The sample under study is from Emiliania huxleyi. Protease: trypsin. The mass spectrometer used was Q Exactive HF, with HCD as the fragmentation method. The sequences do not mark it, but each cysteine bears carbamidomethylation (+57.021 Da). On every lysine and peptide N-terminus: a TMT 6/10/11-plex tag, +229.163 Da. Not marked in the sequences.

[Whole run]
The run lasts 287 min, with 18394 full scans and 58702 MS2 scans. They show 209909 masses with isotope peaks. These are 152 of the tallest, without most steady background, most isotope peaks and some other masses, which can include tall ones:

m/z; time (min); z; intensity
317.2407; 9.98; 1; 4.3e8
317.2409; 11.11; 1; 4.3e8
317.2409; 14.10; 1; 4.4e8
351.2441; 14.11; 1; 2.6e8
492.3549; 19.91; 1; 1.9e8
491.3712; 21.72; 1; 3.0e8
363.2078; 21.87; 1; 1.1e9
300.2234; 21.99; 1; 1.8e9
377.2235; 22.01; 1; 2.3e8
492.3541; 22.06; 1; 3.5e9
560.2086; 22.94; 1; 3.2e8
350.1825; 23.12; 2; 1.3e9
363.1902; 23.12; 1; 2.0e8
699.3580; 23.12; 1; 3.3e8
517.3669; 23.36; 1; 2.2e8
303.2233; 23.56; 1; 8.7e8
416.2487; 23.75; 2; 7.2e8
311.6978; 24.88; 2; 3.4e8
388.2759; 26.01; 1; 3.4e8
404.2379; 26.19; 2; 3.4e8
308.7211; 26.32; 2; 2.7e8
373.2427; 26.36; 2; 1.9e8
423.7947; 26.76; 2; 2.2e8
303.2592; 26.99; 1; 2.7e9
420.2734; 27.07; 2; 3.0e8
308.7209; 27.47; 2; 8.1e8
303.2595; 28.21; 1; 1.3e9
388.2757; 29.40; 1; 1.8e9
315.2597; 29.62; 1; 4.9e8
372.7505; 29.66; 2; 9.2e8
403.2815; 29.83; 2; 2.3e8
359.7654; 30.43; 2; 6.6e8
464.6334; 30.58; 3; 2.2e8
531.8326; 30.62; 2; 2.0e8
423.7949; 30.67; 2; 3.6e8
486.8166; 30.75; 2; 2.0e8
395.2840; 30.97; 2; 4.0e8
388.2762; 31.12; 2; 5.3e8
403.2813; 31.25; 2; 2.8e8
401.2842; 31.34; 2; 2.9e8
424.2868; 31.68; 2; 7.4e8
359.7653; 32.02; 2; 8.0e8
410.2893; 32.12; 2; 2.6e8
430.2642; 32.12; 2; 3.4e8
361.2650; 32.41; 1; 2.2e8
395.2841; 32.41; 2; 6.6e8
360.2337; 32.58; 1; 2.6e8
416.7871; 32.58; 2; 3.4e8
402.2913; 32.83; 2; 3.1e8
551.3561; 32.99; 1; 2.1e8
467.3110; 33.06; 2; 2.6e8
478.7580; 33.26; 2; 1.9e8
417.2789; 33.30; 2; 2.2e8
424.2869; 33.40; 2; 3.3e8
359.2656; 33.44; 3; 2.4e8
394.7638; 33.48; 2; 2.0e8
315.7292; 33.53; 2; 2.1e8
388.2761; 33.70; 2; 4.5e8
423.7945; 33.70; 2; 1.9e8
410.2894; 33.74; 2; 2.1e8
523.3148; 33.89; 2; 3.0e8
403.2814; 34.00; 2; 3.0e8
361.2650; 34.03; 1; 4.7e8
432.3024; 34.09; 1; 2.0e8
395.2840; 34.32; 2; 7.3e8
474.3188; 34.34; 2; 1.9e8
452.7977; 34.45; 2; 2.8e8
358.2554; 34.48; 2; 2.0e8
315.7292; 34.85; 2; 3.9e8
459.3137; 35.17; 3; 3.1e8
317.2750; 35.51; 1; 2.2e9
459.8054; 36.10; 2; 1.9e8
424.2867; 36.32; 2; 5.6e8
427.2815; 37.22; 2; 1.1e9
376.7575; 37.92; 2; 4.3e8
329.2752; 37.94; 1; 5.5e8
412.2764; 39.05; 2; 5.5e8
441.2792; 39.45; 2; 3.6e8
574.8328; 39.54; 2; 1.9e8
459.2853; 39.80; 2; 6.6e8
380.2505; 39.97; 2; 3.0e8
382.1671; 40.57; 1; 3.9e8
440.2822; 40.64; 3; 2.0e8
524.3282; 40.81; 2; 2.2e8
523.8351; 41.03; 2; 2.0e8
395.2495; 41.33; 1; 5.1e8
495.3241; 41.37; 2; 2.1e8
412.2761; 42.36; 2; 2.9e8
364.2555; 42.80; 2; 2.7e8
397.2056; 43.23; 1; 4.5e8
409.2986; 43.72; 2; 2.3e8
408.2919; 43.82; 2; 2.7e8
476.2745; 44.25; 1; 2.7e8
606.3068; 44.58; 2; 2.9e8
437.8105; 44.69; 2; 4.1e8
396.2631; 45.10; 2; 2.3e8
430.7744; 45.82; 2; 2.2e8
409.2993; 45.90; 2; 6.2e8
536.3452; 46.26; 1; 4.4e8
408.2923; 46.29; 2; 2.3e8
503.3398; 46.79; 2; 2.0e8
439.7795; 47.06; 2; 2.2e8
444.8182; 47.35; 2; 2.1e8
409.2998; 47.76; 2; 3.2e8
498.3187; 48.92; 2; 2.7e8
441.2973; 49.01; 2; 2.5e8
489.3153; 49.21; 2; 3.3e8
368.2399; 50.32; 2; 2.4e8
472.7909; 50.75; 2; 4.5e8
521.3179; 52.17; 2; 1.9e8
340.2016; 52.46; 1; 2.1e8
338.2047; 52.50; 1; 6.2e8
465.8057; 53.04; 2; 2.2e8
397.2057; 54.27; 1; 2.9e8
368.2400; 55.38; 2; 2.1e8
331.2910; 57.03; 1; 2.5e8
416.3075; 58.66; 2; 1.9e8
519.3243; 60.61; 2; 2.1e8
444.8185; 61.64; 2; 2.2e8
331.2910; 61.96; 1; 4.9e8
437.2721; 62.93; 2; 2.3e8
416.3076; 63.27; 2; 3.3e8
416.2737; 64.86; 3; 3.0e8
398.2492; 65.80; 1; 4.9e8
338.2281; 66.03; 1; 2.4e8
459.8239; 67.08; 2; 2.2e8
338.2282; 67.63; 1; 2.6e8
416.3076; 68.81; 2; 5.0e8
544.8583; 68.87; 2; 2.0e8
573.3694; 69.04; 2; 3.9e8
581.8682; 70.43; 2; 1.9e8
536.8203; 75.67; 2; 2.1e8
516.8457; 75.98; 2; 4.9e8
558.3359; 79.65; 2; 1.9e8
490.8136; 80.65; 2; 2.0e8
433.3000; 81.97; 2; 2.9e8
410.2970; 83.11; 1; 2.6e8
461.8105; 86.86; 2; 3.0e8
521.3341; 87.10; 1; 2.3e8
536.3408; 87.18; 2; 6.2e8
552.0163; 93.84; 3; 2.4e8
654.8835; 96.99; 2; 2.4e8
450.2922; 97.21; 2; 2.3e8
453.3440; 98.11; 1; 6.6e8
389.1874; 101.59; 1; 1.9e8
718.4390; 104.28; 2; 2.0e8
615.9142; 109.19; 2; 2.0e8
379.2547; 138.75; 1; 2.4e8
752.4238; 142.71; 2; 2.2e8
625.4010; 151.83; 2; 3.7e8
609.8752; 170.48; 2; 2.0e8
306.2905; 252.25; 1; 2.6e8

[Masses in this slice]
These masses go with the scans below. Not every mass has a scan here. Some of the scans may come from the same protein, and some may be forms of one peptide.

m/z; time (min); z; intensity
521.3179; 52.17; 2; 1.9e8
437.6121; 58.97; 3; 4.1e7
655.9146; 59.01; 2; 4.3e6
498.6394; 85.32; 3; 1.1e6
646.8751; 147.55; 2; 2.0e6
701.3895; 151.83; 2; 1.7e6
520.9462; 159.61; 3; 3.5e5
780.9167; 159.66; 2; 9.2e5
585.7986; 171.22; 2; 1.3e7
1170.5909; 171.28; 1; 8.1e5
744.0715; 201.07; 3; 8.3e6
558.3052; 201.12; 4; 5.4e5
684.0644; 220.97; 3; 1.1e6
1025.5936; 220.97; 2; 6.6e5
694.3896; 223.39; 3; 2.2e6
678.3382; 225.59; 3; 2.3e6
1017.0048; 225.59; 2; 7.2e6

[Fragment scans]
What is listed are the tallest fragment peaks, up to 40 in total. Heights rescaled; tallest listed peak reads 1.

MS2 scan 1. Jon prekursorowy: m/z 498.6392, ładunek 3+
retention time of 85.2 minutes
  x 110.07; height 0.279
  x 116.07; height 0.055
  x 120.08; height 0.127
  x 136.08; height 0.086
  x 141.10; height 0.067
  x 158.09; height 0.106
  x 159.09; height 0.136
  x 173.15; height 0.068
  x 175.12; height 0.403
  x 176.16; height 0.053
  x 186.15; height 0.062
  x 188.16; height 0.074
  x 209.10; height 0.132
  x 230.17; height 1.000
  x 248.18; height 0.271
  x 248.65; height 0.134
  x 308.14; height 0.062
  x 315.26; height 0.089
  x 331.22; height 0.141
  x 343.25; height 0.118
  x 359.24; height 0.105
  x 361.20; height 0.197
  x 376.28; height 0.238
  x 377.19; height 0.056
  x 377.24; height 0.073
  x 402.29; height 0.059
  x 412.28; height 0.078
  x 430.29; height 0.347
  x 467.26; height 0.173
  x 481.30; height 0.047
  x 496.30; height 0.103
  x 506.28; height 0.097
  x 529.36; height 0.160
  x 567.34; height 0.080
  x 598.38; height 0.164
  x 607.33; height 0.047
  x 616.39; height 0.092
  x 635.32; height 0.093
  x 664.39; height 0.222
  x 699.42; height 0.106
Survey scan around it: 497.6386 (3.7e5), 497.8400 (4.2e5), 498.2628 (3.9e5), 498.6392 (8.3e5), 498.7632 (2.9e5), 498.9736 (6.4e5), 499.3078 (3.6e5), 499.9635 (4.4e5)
What it could be: {"TVVSTLPAHALR": "confident, 99%"}
Source protein: Protoporphyrinogen oxidase (EMIHUDRAFT_463658, R1CH70)
Annotation: 110.07 is Imm-H, 158.09 is y1-NH3+, 175.12 is y1+, 209.10 is int. AH, 230.17 is intact tag, 248.65 is y4++, 331.22 is b1+, 359.24 is y3+, 377.19 is int. PAHA, 402.29 is a2+, 412.28 is b2-H2O+, 430.29 is b2+, 496.30 is y4+, 529.36 is b3+, 567.34 is y5+, 598.38 is b4-H2O+, 616.39 is b4+, 664.39 is y6+, 699.42 is b5-H2O+

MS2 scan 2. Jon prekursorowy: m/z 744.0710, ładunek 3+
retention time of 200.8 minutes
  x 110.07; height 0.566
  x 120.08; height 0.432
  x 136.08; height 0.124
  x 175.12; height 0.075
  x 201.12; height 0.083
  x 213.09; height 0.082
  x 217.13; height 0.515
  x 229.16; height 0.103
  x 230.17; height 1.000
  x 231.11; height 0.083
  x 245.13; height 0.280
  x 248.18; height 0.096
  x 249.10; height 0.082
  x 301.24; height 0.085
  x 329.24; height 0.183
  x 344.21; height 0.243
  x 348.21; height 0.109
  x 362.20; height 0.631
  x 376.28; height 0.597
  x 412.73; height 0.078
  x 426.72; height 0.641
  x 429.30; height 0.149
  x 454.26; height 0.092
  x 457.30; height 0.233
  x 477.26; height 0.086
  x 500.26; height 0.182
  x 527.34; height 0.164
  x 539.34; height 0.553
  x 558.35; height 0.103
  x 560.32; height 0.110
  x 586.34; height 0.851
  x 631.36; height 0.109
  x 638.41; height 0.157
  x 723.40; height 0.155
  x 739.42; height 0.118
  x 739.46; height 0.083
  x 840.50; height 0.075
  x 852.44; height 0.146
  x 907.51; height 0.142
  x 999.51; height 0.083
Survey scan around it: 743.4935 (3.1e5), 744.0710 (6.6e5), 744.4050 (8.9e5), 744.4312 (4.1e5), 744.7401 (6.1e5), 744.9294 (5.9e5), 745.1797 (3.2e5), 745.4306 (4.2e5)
What it could be: {"NLEHEFPFFTTVYK": "confident, 99%"}
Source protein: Glycerol-3-phosphate dehydrogenase [NAD(+)] (EHUX00137_LOCUS27898, A0A7S3WME9)
Annotation: 110.07 is Imm-H, 120.08 is Imm-F, 136.08 is Imm-Y, 201.12 is int. TV, 217.13 is int. FP-CO, 230.17 is intact tag, 245.13 is int. FP, 344.21 is b1+, 362.20 is b4++, 376.28 is y1+, 426.72 is b5++, 429.30 is a2+, 457.30 is b2+, 500.26 is b6++, 539.34 is y2+, 558.35 is a3+, 586.34 is b3+, 638.41 is y3+, 723.40 is b4+, 739.46 is y4+, 840.50 is y5+, 852.44 is b5+, 999.51 is b6+

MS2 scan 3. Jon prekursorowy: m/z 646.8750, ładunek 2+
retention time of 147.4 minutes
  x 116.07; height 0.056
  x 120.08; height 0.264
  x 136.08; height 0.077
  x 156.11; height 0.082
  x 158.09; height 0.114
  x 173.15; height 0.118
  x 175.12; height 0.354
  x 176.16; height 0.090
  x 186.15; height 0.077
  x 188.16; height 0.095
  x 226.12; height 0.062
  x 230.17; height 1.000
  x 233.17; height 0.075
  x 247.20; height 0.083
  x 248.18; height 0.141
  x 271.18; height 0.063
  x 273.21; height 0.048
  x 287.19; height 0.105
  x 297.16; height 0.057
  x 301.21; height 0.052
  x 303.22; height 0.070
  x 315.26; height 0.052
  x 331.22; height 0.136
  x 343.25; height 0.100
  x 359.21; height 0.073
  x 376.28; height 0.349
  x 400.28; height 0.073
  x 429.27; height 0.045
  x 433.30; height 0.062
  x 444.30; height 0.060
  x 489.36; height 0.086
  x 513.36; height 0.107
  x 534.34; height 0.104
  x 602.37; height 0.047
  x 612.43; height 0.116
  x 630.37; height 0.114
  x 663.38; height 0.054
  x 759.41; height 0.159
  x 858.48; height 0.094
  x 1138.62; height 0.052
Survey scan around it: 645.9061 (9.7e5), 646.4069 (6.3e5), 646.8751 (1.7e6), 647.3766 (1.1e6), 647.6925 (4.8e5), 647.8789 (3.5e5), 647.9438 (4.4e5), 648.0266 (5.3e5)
What it could be: {"TLGEEVFLR": "confident, 99%"}
Source protein: Protoporphyrinogen oxidase (EMIHUDRAFT_463658, R1CH70)
Annotation: 120.08 is Imm-F, 158.09 is y1-NH3+, 175.12 is y1+, 230.17 is intact tag, 271.18 is y2-NH3+, 303.22 is a1+, 331.22 is b1+, 444.30 is b2+, 534.34 is y4+, 602.37 is a4+, 630.37 is b4+, 663.38 is y5+, 759.41 is b5+, 858.48 is b6+

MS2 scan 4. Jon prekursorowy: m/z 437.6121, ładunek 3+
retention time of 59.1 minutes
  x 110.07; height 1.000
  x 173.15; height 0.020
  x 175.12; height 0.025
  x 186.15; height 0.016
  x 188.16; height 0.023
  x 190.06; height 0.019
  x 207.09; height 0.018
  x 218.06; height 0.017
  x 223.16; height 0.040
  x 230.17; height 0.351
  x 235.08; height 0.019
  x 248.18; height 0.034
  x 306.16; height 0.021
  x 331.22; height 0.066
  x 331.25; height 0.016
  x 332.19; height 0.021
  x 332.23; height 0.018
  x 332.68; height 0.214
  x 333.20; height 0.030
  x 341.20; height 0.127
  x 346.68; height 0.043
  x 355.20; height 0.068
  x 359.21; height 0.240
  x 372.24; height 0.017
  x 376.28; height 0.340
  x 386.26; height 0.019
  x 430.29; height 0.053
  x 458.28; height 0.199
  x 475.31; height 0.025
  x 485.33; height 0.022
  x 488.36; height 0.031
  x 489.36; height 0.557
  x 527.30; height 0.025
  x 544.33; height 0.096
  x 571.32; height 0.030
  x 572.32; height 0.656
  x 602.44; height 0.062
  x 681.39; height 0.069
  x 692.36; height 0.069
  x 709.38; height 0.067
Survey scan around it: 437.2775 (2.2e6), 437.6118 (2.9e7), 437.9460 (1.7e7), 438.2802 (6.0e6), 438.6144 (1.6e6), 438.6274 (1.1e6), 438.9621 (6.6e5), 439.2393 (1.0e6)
What it could be: {"EVNHILK": "confident, 99%"}
Source protein: Glycerol-3-phosphate dehydrogenase [NAD(+)] (EHUX00137_LOCUS27898, A0A7S3WME9)
Annotation: 110.07 is Imm-H, 230.17 is intact tag, 331.22 is a1+, 346.68 is b4-NH3++, 355.20 is b4++, 359.21 is b1+, 376.28 is y1+, 430.29 is a2+, 458.28 is b2+, 489.36 is y2+, 544.33 is a3+, 572.32 is b3+, 602.44 is y3+, 681.39 is a4+, 692.36 is b4-NH3+, 709.38 is b4+

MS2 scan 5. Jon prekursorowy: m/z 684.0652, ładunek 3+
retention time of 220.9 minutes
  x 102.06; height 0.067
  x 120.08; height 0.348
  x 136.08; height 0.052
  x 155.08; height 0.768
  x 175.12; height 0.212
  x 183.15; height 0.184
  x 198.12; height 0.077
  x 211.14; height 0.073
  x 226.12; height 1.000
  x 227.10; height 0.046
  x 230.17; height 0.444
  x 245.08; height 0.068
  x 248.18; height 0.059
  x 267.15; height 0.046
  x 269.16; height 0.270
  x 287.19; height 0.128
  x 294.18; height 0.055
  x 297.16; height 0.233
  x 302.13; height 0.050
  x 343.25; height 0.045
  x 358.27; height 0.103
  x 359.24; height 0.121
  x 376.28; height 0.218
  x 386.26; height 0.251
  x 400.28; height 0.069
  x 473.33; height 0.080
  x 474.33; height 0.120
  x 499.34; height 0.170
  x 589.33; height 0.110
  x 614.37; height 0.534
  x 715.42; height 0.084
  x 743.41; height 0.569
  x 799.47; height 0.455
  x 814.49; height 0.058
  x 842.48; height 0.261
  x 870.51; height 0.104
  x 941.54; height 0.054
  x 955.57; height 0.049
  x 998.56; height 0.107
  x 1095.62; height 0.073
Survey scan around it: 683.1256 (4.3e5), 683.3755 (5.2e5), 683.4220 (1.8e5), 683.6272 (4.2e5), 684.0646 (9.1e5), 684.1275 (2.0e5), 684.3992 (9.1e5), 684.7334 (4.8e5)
What it could be: {"GVIDEVLPGAAPLTEALR": "confident, 99%"}
Source protein: Protoporphyrinogen oxidase (EMIHUDRAFT_463658, R1CH70)
Annotation: 102.06 is Imm-E, 155.08 is int. PG, 175.12 is y1+, 183.15 is int. LP-CO, 211.14 is int. LP, 226.12 is int. PGA, 230.17 is intact tag, 245.08 is int. DE, 287.19 is b1+, 297.16 is int. PGAA, 302.13 is int. TEA, 358.27 is a2+, 359.24 is y3+, 386.26 is b2+, 499.34 is b3+, 589.33 is y5+, 614.37 is b4+, 715.42 is a5+, 743.41 is b5+, 799.47 is y7+, 814.49 is a6+, 842.48 is b6+, 870.51 is y8+, 941.54 is y9+, 955.57 is b7+, 998.56 is y10+, 1095.62 is y11+

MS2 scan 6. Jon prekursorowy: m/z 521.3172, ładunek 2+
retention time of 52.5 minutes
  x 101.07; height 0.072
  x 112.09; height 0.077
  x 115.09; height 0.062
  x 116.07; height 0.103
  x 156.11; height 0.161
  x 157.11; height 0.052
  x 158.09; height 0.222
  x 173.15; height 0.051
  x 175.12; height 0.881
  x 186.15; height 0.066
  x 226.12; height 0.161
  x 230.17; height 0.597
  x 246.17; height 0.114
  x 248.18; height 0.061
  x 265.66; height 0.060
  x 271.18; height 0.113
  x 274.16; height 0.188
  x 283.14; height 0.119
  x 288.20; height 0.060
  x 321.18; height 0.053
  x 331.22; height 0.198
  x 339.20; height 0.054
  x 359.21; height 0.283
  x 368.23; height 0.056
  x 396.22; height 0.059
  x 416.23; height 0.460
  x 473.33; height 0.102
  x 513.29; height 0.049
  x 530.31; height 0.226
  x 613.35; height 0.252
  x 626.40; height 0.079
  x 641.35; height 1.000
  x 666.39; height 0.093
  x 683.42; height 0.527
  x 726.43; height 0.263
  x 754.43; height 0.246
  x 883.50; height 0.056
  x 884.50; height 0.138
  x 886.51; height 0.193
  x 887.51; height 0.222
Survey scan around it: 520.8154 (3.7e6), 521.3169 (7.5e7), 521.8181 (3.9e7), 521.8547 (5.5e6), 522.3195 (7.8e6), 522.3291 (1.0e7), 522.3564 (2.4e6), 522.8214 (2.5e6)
What it could be: {"EGGAPLLR": "tentative, 50%", "EQPGILR": "doubtful, 15%"}
Another sequence also explains some of the peaks.
Source protein: JmjC domain-containing protein (EHUX00137_LOCUS7563, A0A7S3RU60), if the peptide is right
Annotation, assuming the first: 112.09 is Imm-R-NH3, 157.11 is y1-H2O+, 158.09 is y1-NH3+, 175.12 is y1+, 226.12 is int. GAP, 230.17 is intact tag, 271.18 is y2-NH3+, 283.14 is int. GGAP, 288.20 is y2+, 331.22 is a1+, 339.20 is int. GAPL, 359.21 is b1+, 416.23 is b2+, 613.35 is a5+, 626.40 is y6+, 641.35 is b5+, 666.39 is y7-NH3+, 683.42 is y7+, 726.43 is a6+, 754.43 is b6+

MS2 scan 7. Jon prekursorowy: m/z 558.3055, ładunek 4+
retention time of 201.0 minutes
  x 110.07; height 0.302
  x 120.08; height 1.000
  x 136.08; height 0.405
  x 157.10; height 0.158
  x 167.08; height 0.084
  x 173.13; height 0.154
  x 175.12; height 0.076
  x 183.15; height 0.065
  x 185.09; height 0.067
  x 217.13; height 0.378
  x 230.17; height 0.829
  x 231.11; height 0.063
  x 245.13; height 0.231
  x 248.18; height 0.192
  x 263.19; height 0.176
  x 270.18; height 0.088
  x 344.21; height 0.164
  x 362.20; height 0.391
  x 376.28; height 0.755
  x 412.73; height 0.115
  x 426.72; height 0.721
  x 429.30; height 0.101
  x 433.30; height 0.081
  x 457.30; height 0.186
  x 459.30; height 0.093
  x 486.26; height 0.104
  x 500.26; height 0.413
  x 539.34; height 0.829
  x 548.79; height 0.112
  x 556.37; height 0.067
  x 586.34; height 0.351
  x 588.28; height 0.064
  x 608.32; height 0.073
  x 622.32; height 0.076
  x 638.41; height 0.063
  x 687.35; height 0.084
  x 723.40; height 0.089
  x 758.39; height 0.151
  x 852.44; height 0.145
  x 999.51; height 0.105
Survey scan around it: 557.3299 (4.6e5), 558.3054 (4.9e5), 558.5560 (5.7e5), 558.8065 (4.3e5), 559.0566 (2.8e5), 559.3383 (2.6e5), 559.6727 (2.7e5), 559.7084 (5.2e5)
Same neutral mass as scan 2, at another charge and at about the same time. The peaks in common include scan 2's b4++, b5+, b5++, b6+, b6++, y1+, y2+ and y3+.
What it could be: {"NLEHEFPFFTTVYK": "confident, 99%"}
Source protein: Glycerol-3-phosphate dehydrogenase [NAD(+)] (EHUX00137_LOCUS27898, A0A7S3WME9)
Annotation: 110.07 is Imm-H, 120.08 is Imm-F, 136.08 is Imm-Y, 217.13 is int. FP-CO, 230.17 is intact tag, 245.13 is int. FP, 344.21 is b1+, 362.20 is b4++, 376.28 is y1+, 426.72 is b5++, 429.30 is a2+, 457.30 is b2+, 500.26 is b6++, 539.34 is y2+, 548.79 is b7++, 586.34 is b3+, 622.32 is b8++, 638.41 is y3+, 723.40 is b4+, 852.44 is b5+, 999.51 is b6+

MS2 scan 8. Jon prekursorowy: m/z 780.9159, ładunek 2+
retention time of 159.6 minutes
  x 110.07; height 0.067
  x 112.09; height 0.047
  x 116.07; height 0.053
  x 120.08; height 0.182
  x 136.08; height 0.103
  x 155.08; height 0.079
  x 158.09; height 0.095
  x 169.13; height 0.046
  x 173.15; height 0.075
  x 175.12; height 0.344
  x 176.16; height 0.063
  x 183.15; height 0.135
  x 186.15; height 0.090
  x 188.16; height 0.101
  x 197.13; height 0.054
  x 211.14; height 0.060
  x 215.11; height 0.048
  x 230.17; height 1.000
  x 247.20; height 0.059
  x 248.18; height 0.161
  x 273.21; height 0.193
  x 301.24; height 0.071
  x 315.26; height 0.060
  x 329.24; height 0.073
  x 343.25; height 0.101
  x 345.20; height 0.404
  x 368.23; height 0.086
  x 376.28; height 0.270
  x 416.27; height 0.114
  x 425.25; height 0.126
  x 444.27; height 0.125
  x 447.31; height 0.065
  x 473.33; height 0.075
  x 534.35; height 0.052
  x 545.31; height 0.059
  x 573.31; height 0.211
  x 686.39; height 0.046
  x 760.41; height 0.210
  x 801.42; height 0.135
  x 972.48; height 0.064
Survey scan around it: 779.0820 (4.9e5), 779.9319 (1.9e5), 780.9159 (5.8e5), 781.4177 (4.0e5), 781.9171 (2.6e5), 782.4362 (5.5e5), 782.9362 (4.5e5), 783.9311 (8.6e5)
What it could be: {"DVELDNGFGPLR": "confident, 99%"}
Source protein: Protoporphyrinogen oxidase (EMIHUDRAFT_463658, R1CH70)
Annotation: 112.09 is Imm-R-NH3, 120.08 is Imm-F, 155.08 is int. GP, 158.09 is y1-NH3+, 175.12 is y1+, 183.15 is int. PL-CO, 211.14 is int. PL, 230.17 is intact tag, 345.20 is b1+, 368.23 is y3-NH3+, 416.27 is a2+, 425.25 is y4-NH3+, 444.27 is b2+, 545.31 is a3+, 573.31 is b3+, 686.39 is b4+, 760.41 is y7+, 801.42 is b5+, 972.48 is b7+

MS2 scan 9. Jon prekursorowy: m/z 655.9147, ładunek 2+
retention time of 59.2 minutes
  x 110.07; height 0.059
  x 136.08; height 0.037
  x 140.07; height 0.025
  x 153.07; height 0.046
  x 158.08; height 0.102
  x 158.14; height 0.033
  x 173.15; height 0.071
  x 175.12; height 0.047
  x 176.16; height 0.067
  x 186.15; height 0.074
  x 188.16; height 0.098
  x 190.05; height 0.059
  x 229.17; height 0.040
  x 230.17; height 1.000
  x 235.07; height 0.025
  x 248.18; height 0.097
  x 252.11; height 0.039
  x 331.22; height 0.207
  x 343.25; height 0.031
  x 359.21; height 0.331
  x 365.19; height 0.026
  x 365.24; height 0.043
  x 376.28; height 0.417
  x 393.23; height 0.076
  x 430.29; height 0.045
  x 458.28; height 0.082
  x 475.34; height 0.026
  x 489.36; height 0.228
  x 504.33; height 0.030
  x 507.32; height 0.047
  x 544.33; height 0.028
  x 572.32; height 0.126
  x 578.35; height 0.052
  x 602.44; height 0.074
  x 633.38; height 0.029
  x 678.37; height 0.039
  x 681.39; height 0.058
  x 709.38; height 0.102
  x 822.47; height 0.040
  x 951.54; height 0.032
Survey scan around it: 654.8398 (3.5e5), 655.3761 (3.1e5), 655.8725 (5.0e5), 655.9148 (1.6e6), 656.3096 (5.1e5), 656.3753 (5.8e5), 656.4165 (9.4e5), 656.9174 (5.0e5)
The same neutral mass as scan 4, at another charge and at about the same time. Recurring here: that scan's b1+, b2+, b3+, b4+, y1+, y2+ and y3+.
What it could be: {"EVNHILK": "confident, 99%"}
Source protein: Glycerol-3-phosphate dehydrogenase [NAD(+)] (EHUX00137_LOCUS27898, A0A7S3WME9)
Annotation: 110.07 is Imm-H, 230.17 is intact tag, 252.11 is int. NH, 331.22 is a1+, 359.21 is b1+, 365.19 is int. NHI, 376.28 is y1+, 430.29 is a2+, 458.28 is b2+, 489.36 is y2+, 544.33 is a3+, 572.32 is b3+, 602.44 is y3+, 681.39 is a4+, 709.38 is b4+, 822.47 is b5+

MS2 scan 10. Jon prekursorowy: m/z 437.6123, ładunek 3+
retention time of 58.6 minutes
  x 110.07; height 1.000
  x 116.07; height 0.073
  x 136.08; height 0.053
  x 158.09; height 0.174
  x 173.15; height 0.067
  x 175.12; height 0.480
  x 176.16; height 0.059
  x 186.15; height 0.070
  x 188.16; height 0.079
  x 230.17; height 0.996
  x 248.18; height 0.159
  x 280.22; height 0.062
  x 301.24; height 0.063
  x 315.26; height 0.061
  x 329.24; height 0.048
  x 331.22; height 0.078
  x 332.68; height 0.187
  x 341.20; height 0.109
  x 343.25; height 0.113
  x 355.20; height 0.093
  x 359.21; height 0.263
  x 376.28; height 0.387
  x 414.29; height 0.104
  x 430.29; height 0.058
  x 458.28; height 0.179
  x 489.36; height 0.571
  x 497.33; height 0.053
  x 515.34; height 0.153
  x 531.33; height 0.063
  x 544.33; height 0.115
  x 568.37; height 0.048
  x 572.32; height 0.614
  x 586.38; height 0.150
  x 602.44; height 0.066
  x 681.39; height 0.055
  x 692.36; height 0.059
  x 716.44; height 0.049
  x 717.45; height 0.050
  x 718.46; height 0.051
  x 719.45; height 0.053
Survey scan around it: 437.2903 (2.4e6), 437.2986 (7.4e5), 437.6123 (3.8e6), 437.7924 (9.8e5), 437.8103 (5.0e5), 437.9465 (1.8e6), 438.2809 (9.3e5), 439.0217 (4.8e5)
Same neutral mass as scan 9, at another charge. Shared peaks include that scan's b1+, b2+, b3+, y1+, y2+ and y3+.
What it could be: {"EVNHILK": "confident, 98%"}
Source protein: Glycerol-3-phosphate dehydrogenase [NAD(+)] (EHUX00137_LOCUS27898, A0A7S3WME9)
Annotation: 110.07 is Imm-H, 230.17 is intact tag, 331.22 is a1+, 355.20 is b4++, 359.21 is b1+, 376.28 is y1+, 430.29 is a2+, 458.28 is b2+, 489.36 is y2+, 544.33 is a3+, 572.32 is b3+, 602.44 is y3+, 692.36 is b4-NH3+

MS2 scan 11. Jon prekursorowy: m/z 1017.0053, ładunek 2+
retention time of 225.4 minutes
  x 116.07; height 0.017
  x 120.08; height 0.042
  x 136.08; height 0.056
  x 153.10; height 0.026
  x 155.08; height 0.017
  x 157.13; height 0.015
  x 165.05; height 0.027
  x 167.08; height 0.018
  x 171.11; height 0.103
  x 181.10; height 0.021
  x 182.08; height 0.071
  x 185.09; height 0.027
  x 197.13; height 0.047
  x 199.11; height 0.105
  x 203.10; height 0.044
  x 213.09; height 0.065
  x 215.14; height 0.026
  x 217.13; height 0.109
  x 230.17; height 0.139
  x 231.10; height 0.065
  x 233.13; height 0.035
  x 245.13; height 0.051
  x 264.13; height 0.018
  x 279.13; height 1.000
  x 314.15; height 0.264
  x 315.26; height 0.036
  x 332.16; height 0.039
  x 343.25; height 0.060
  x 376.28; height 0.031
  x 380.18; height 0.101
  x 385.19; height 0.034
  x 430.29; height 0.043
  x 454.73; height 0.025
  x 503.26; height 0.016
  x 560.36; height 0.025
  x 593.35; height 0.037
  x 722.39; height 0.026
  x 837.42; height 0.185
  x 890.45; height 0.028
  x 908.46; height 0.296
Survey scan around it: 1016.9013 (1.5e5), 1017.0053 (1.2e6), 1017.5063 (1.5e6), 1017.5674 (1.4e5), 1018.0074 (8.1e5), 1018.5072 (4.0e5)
What it could be: {"ISYEDAPFSALTETPY": "confident, 99%"}
Source protein: Glycerol-3-phosphate dehydrogenase [NAD(+)] (EHUX00137_LOCUS27898, A0A7S3WME9)
Annotation: 120.08 is Imm-F, 136.08 is Imm-Y, 171.11 is int. TP-CO, 181.10 is int. TP-H2O, 182.08 is y1+, 197.13 is int. LT-H2O, 199.11 is int. TP, 203.10 is int. TE-CO, 213.09 is int. TE-H2O, 215.14 is int. LT, 217.13 is int. PF-CO, 230.17 is intact tag, 231.10 is int. TE, 245.13 is int. PF, 279.13 is y2+, 314.15 is int. PFS-H2O, 315.26 is a1+, 332.16 is int. PFS, 343.25 is b1+, 380.18 is y3+, 430.29 is b2+, 593.35 is b3+, 722.39 is b4+, 837.42 is b5+, 890.45 is b6-H2O+, 908.46 is b6+

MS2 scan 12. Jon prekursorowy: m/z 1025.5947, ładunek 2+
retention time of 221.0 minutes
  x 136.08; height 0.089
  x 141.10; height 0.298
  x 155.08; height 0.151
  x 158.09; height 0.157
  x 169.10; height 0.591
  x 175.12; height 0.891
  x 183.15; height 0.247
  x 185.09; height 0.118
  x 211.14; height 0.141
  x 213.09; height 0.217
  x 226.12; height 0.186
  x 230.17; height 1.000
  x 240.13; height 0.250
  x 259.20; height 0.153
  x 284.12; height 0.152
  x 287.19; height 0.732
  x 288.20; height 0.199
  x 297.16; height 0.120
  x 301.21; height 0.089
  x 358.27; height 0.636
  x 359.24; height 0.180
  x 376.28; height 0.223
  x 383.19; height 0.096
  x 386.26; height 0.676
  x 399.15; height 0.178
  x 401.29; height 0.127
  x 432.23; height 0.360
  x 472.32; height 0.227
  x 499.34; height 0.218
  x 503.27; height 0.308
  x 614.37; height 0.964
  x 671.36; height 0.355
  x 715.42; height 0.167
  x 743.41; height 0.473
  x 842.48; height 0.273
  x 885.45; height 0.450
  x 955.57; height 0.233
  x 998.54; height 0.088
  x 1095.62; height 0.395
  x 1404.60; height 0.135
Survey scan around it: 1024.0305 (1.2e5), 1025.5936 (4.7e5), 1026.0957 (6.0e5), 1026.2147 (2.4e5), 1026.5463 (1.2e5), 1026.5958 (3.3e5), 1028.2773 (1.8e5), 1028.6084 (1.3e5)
The same neutral mass as scan 5, at another charge and at about the same time. The peaks in common include that scan's b3+, b4+, b5+, b6+, b7+, y1+, y3+ and y11+.
What it could be: {"GVIDEVLPGAAPLTEALR": "confident, 99%"}
Source protein: Protoporphyrinogen oxidase (EMIHUDRAFT_463658, R1CH70)
Annotation: 141.10 is int. AP-CO, 155.08 is int. PG, 158.09 is y1-NH3+, 169.10 is int. AP, 175.12 is y1+, 183.15 is int. LP-CO, 211.14 is int. LP, 226.12 is int. PGA, 230.17 is intact tag, 240.13 is int. AAP, 259.20 is a1+, 287.19 is b1+, 288.20 is y2+, 297.16 is int. PGAA, 358.27 is a2+, 359.24 is y3+, 386.26 is b2+, 499.34 is b3+, 614.37 is b4+, 715.42 is a5+, 743.41 is b5+, 842.48 is b6+, 955.57 is b7+, 1095.62 is y11+

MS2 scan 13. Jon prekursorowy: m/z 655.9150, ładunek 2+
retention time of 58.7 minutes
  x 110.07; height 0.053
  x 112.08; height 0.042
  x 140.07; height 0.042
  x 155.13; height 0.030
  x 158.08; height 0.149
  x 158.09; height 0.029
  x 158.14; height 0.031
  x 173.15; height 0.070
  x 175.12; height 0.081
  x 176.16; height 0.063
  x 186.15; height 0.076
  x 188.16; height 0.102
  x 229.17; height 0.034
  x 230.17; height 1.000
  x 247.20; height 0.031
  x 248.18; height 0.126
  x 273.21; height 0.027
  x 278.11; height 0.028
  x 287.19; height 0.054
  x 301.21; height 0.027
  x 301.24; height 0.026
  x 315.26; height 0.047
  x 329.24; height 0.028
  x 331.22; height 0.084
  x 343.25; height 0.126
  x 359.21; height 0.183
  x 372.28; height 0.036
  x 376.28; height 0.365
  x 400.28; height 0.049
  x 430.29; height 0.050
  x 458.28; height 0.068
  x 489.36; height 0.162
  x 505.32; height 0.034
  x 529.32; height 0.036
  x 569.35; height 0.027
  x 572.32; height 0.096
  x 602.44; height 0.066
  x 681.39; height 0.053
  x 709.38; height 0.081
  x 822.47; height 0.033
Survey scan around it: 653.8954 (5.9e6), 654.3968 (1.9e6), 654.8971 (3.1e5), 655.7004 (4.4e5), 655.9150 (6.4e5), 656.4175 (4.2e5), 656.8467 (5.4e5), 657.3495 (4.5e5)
The same neutral mass as scan 10, at another charge and at about the same time. The peaks in common include scan 10's b1+, b2+, b3+, y1+, y2+ and y3+.
What it could be: {"EVNHILK": "confident, 99%"}
Source protein: Glycerol-3-phosphate dehydrogenase [NAD(+)] (EHUX00137_LOCUS27898, A0A7S3WME9)
Annotation: 110.07 is Imm-H, 230.17 is intact tag, 331.22 is a1+, 359.21 is b1+, 376.28 is y1+, 430.29 is a2+, 458.28 is b2+, 489.36 is y2+, 572.32 is b3+, 602.44 is y3+, 681.39 is a4+, 709.38 is b4+, 822.47 is b5+

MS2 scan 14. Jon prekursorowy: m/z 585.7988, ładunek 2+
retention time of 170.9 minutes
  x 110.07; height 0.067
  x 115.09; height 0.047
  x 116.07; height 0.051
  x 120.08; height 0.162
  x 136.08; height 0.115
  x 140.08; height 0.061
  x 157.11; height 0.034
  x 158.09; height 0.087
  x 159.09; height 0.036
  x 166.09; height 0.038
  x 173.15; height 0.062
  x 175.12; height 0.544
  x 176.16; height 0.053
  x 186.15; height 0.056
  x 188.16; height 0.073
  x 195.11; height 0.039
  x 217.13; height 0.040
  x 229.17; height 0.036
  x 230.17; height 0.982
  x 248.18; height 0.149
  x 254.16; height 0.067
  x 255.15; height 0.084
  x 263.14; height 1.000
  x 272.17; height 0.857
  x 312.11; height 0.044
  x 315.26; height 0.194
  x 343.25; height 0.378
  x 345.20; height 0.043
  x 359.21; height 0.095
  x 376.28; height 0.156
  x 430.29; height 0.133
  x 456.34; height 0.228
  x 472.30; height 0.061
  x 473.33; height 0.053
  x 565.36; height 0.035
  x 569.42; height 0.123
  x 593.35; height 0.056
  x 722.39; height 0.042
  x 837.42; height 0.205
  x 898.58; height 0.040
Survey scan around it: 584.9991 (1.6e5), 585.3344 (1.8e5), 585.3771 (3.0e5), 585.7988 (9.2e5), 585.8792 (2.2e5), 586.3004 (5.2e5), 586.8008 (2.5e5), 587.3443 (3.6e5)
Compared with scan 11, the neutral mass is about 862.41 Da lighter. Shared peaks include that scan's b1+, b2+, b3+, b4+ and b5+.
What it could be: {"ISYEDAPF": "confident, 99%"}
Source protein: Glycerol-3-phosphate dehydrogenase [NAD(+)] (EHUX00137_LOCUS27898, A0A7S3WME9)
Annotation: 120.08 is Imm-F, 136.08 is Imm-Y, 166.09 is y1+, 230.17 is intact tag, 263.14 is y2+, 315.26 is a1+, 343.25 is b1+, 430.29 is b2+, 565.36 is a3+, 593.35 is b3+, 722.39 is b4+, 837.42 is b5+

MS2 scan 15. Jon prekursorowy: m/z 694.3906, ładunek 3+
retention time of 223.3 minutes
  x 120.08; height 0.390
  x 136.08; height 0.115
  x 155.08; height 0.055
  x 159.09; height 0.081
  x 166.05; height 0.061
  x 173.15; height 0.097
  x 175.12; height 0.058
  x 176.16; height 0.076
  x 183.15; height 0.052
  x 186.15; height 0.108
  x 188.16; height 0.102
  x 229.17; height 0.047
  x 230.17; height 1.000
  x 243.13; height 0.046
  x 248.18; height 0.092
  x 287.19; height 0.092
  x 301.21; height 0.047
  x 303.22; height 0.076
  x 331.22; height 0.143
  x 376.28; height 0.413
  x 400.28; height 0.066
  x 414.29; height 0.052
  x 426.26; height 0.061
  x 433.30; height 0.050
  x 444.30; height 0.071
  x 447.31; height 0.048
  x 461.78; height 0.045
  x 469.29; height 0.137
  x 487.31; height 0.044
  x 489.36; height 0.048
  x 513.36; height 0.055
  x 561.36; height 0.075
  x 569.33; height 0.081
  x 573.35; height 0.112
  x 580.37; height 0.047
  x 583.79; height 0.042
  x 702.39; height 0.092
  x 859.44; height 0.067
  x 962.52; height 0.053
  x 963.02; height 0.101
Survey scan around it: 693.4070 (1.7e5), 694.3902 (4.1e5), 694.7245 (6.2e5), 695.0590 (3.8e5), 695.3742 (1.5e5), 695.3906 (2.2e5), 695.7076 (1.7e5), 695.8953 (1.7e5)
What it could be: {"TLEEIEAEILQGQK and a sodium ion in place of a proton (+21.982 Da), position not fixed by the fragments": "fairly confident, 90%"}
Source protein: Glycerol-3-phosphate dehydrogenase [NAD(+)] (EHUX00137_LOCUS27898, A0A7S3WME9)
Annotation: 230.17 is intact tag, 303.22 is a1+, 331.22 is b1+, 376.28 is y1+, 444.30 is b2+, 487.31 is y2-NH3+, 561.36 is y3+, 569.33 is y8++, 573.35 is b3+, 702.39 is b4+

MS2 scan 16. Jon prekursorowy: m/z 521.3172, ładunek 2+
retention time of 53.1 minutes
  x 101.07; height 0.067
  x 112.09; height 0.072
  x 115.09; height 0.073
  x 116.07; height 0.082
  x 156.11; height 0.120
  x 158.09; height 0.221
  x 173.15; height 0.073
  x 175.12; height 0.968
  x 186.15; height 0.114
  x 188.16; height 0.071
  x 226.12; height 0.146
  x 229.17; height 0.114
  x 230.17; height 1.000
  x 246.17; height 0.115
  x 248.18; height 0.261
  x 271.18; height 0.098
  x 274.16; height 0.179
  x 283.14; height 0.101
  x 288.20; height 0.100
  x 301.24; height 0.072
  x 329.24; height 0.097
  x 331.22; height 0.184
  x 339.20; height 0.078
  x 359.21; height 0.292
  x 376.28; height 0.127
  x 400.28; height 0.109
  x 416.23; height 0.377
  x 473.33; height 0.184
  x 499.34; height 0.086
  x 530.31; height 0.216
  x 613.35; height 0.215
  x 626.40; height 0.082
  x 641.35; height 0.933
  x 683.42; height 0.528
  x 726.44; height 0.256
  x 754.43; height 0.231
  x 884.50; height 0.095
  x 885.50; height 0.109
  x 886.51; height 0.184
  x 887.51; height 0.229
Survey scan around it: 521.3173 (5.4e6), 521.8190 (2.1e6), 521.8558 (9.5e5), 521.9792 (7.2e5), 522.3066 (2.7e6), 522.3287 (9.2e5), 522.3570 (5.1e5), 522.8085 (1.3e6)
What it could be: {"EGGAPLLR": "tentative, 60%"}
Source protein: JmjC domain-containing protein (EHUX00137_LOCUS7563, A0A7S3RU60), if the peptide is right
Annotation: 112.09 is Imm-R-NH3, 158.09 is y1-NH3+, 175.12 is y1+, 226.12 is int. GAP, 230.17 is intact tag, 271.18 is y2-NH3+, 283.14 is int. GGAP, 288.20 is y2+, 331.22 is a1+, 339.20 is int. GAPL, 359.21 is b1+, 416.23 is b2+, 613.35 is a5+, 626.40 is y6+, 641.35 is b5+, 683.42 is y7+, 726.44 is a6+, 754.43 is b6+

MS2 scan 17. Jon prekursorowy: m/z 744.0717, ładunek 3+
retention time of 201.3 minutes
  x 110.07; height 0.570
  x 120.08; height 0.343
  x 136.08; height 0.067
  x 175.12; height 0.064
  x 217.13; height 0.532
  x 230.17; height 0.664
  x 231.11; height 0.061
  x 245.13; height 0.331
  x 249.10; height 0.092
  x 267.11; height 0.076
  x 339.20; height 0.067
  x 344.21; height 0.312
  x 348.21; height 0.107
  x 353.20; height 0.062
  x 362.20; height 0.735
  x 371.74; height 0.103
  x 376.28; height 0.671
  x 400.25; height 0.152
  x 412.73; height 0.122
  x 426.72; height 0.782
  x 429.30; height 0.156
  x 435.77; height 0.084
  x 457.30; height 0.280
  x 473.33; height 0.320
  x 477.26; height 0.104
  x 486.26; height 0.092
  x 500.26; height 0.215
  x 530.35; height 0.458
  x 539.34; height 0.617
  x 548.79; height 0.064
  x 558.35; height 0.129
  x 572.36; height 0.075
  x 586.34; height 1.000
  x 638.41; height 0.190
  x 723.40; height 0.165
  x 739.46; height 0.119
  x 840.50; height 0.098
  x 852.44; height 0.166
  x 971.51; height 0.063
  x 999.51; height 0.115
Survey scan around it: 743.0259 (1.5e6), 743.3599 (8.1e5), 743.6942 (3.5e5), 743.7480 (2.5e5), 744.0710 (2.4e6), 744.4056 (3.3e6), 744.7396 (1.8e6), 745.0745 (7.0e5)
Same neutral mass as scan 7, in a different charge state and at about the same time. Recurring here: that scan's b5+, b5++, b6+, b6++, b7++, y1+, y2+ and y3+.
What it could be: {"NLEHEFPFFTTVYK": "confident, 99%"}
Source protein: Glycerol-3-phosphate dehydrogenase [NAD(+)] (EHUX00137_LOCUS27898, A0A7S3WME9)
Annotation: 110.07 is Imm-H, 120.08 is Imm-F, 136.08 is Imm-Y, 217.13 is int. FP-CO, 230.17 is intact tag, 245.13 is int. FP, 249.10 is int. EH-H2O, 267.11 is int. EH, 344.21 is b1+, 353.20 is b4-H2O++, 362.20 is b4++, 376.28 is y1+, 426.72 is b5++, 429.30 is a2+, 457.30 is b2+, 500.26 is b6++, 539.34 is y2+, 548.79 is b7++, 558.35 is a3+, 586.34 is b3+, 638.41 is y3+, 723.40 is b4+, 739.46 is y4+, 840.50 is y5+, 852.44 is b5+, 971.51 is a6+, 999.51 is b6+

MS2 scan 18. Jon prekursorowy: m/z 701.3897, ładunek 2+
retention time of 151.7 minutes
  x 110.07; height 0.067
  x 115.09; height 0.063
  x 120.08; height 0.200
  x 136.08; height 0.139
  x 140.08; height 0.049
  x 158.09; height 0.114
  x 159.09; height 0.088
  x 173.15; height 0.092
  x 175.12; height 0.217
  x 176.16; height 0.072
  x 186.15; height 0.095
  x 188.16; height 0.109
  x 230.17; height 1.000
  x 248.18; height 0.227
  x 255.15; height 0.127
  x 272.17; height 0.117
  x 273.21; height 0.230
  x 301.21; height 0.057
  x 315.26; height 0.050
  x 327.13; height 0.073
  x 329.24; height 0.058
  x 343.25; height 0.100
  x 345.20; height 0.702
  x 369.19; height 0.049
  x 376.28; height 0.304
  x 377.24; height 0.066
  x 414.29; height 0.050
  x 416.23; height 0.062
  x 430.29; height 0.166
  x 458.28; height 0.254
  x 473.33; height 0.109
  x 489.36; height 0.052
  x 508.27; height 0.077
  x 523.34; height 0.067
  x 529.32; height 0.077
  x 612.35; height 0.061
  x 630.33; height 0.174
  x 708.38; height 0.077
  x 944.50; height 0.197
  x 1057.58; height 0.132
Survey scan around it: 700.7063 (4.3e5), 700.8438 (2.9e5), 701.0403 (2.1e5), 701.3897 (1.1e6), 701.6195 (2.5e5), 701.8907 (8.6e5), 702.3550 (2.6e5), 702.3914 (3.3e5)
What it could be: {"DLPGFGSLNPR": "confident, 99%"}
Source protein: Protoporphyrinogen oxidase (EMIHUDRAFT_463658, R1CH70)
Annotation: 120.08 is Imm-F, 158.09 is y1-NH3+, 175.12 is y1+, 230.17 is intact tag, 255.15 is y2-NH3+, 272.17 is y2+, 345.20 is b1+, 369.19 is y3-NH3+, 430.29 is a2+, 458.28 is b2+, 612.35 is b4+, 944.50 is y9+, 1057.58 is y10+

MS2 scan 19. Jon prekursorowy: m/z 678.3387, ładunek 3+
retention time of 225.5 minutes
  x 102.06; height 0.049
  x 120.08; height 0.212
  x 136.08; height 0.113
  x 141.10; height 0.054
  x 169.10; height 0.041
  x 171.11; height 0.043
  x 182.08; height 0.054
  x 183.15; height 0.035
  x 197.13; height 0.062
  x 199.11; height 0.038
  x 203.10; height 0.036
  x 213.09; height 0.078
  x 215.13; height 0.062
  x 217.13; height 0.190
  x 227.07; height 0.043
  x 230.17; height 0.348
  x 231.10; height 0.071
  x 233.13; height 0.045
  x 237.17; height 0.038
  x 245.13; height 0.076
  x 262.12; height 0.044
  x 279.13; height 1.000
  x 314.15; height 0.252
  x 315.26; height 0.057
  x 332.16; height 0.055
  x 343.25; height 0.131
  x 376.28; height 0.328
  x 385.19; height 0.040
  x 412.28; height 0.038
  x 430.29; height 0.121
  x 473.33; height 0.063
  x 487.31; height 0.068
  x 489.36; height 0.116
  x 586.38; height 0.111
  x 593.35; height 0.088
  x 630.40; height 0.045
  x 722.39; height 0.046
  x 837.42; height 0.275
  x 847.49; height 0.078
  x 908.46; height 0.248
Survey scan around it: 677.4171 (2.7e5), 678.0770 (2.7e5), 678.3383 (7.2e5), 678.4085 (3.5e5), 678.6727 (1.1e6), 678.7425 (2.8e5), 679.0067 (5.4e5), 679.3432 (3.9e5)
Same neutral mass as scan 11, at another charge and at about the same time. Shared peaks include that scan's b1+, b2+, b3+, b4+, b5+, b6+, y1+ and y2+.
What it could be: {"ISYEDAPFSALTETPY": "confident, 99%"}
Source protein: Glycerol-3-phosphate dehydrogenase [NAD(+)] (EHUX00137_LOCUS27898, A0A7S3WME9)
Annotation: 102.06 is Imm-E, 120.08 is Imm-F, 136.08 is Imm-Y, 141.10 is int. AP-CO, 169.10 is int. AP, 171.11 is int. TP-CO, 182.08 is y1+, 199.11 is int. TP, 203.10 is int. TE-CO, 213.09 is int. TE-H2O, 217.13 is int. PF-CO, 230.17 is intact tag, 231.10 is int. TE, 245.13 is int. PF, 279.13 is y2+, 314.15 is int. PFS-H2O, 315.26 is a1+, 332.16 is int. PFS, 343.25 is b1+, 412.28 is b2-H2O+, 430.29 is b2+, 593.35 is b3+, 722.39 is b4+, 837.42 is b5+, 908.46 is b6+

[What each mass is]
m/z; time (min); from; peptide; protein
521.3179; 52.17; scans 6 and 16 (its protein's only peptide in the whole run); EGGAPLLR (uncertain); JmjC domain-containing protein (A0A7S3RU60), if the peptide is right (rests on one peptide)
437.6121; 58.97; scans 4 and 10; EVNHILK; Glycerol-3-phosphate dehydrogenase [NAD(+)] (A0A7S3WME9)
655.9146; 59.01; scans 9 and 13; EVNHILK; Glycerol-3-phosphate dehydrogenase [NAD(+)] (A0A7S3WME9)
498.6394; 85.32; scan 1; TVVSTLPAHALR; Protoporphyrinogen oxidase (R1CH70)
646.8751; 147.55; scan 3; TLGEEVFLR; Protoporphyrinogen oxidase (R1CH70)
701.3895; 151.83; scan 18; DLPGFGSLNPR; Protoporphyrinogen oxidase (R1CH70)
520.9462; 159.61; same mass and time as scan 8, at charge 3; DVELDNGFGPLR; Protoporphyrinogen oxidase (R1CH70)
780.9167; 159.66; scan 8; DVELDNGFGPLR; Protoporphyrinogen oxidase (R1CH70)
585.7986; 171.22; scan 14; ISYEDAPF; Glycerol-3-phosphate dehydrogenase [NAD(+)] (A0A7S3WME9)
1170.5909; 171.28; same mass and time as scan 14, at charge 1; ISYEDAPF; Glycerol-3-phosphate dehydrogenase [NAD(+)] (A0A7S3WME9)
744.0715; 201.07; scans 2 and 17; NLEHEFPFFTTVYK; Glycerol-3-phosphate dehydrogenase [NAD(+)] (A0A7S3WME9)
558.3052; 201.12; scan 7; NLEHEFPFFTTVYK; Glycerol-3-phosphate dehydrogenase [NAD(+)] (A0A7S3WME9)
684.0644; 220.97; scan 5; GVIDEVLPGAAPLTEALR; Protoporphyrinogen oxidase (R1CH70)
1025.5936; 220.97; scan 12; GVIDEVLPGAAPLTEALR; Protoporphyrinogen oxidase (R1CH70)
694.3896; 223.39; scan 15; TLEEIEAEILQGQK with a sodium ion in place of a proton (+21.982 Da) (unlocalised); Glycerol-3-phosphate dehydrogenase [NAD(+)] (A0A7S3WME9)
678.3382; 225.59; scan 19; ISYEDAPFSALTETPY; Glycerol-3-phosphate dehydrogenase [NAD(+)] (A0A7S3WME9)
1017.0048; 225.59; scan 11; ISYEDAPFSALTETPY; Glycerol-3-phosphate dehydrogenase [NAD(+)] (A0A7S3WME9)

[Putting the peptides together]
- Scans 1, 3, 5, 8, 12 and 18: 5 peptides of Protoporphyrinogen oxidase (EMIHUDRAFT_463658, R1CH70). These scans cover residues 203-211, 315-344 and 371-393 of its 658 residues.
- Scans 2, 4, 7, 9, 10, 11, 13, 14, 15, 17 and 19: 5 peptides of Glycerol-3-phosphate dehydrogenase [NAD(+)] (EHUX00137_LOCUS27898, A0A7S3WME9). These scans cover residues 321-334, 343-349 and 352-381 of its 381 residues.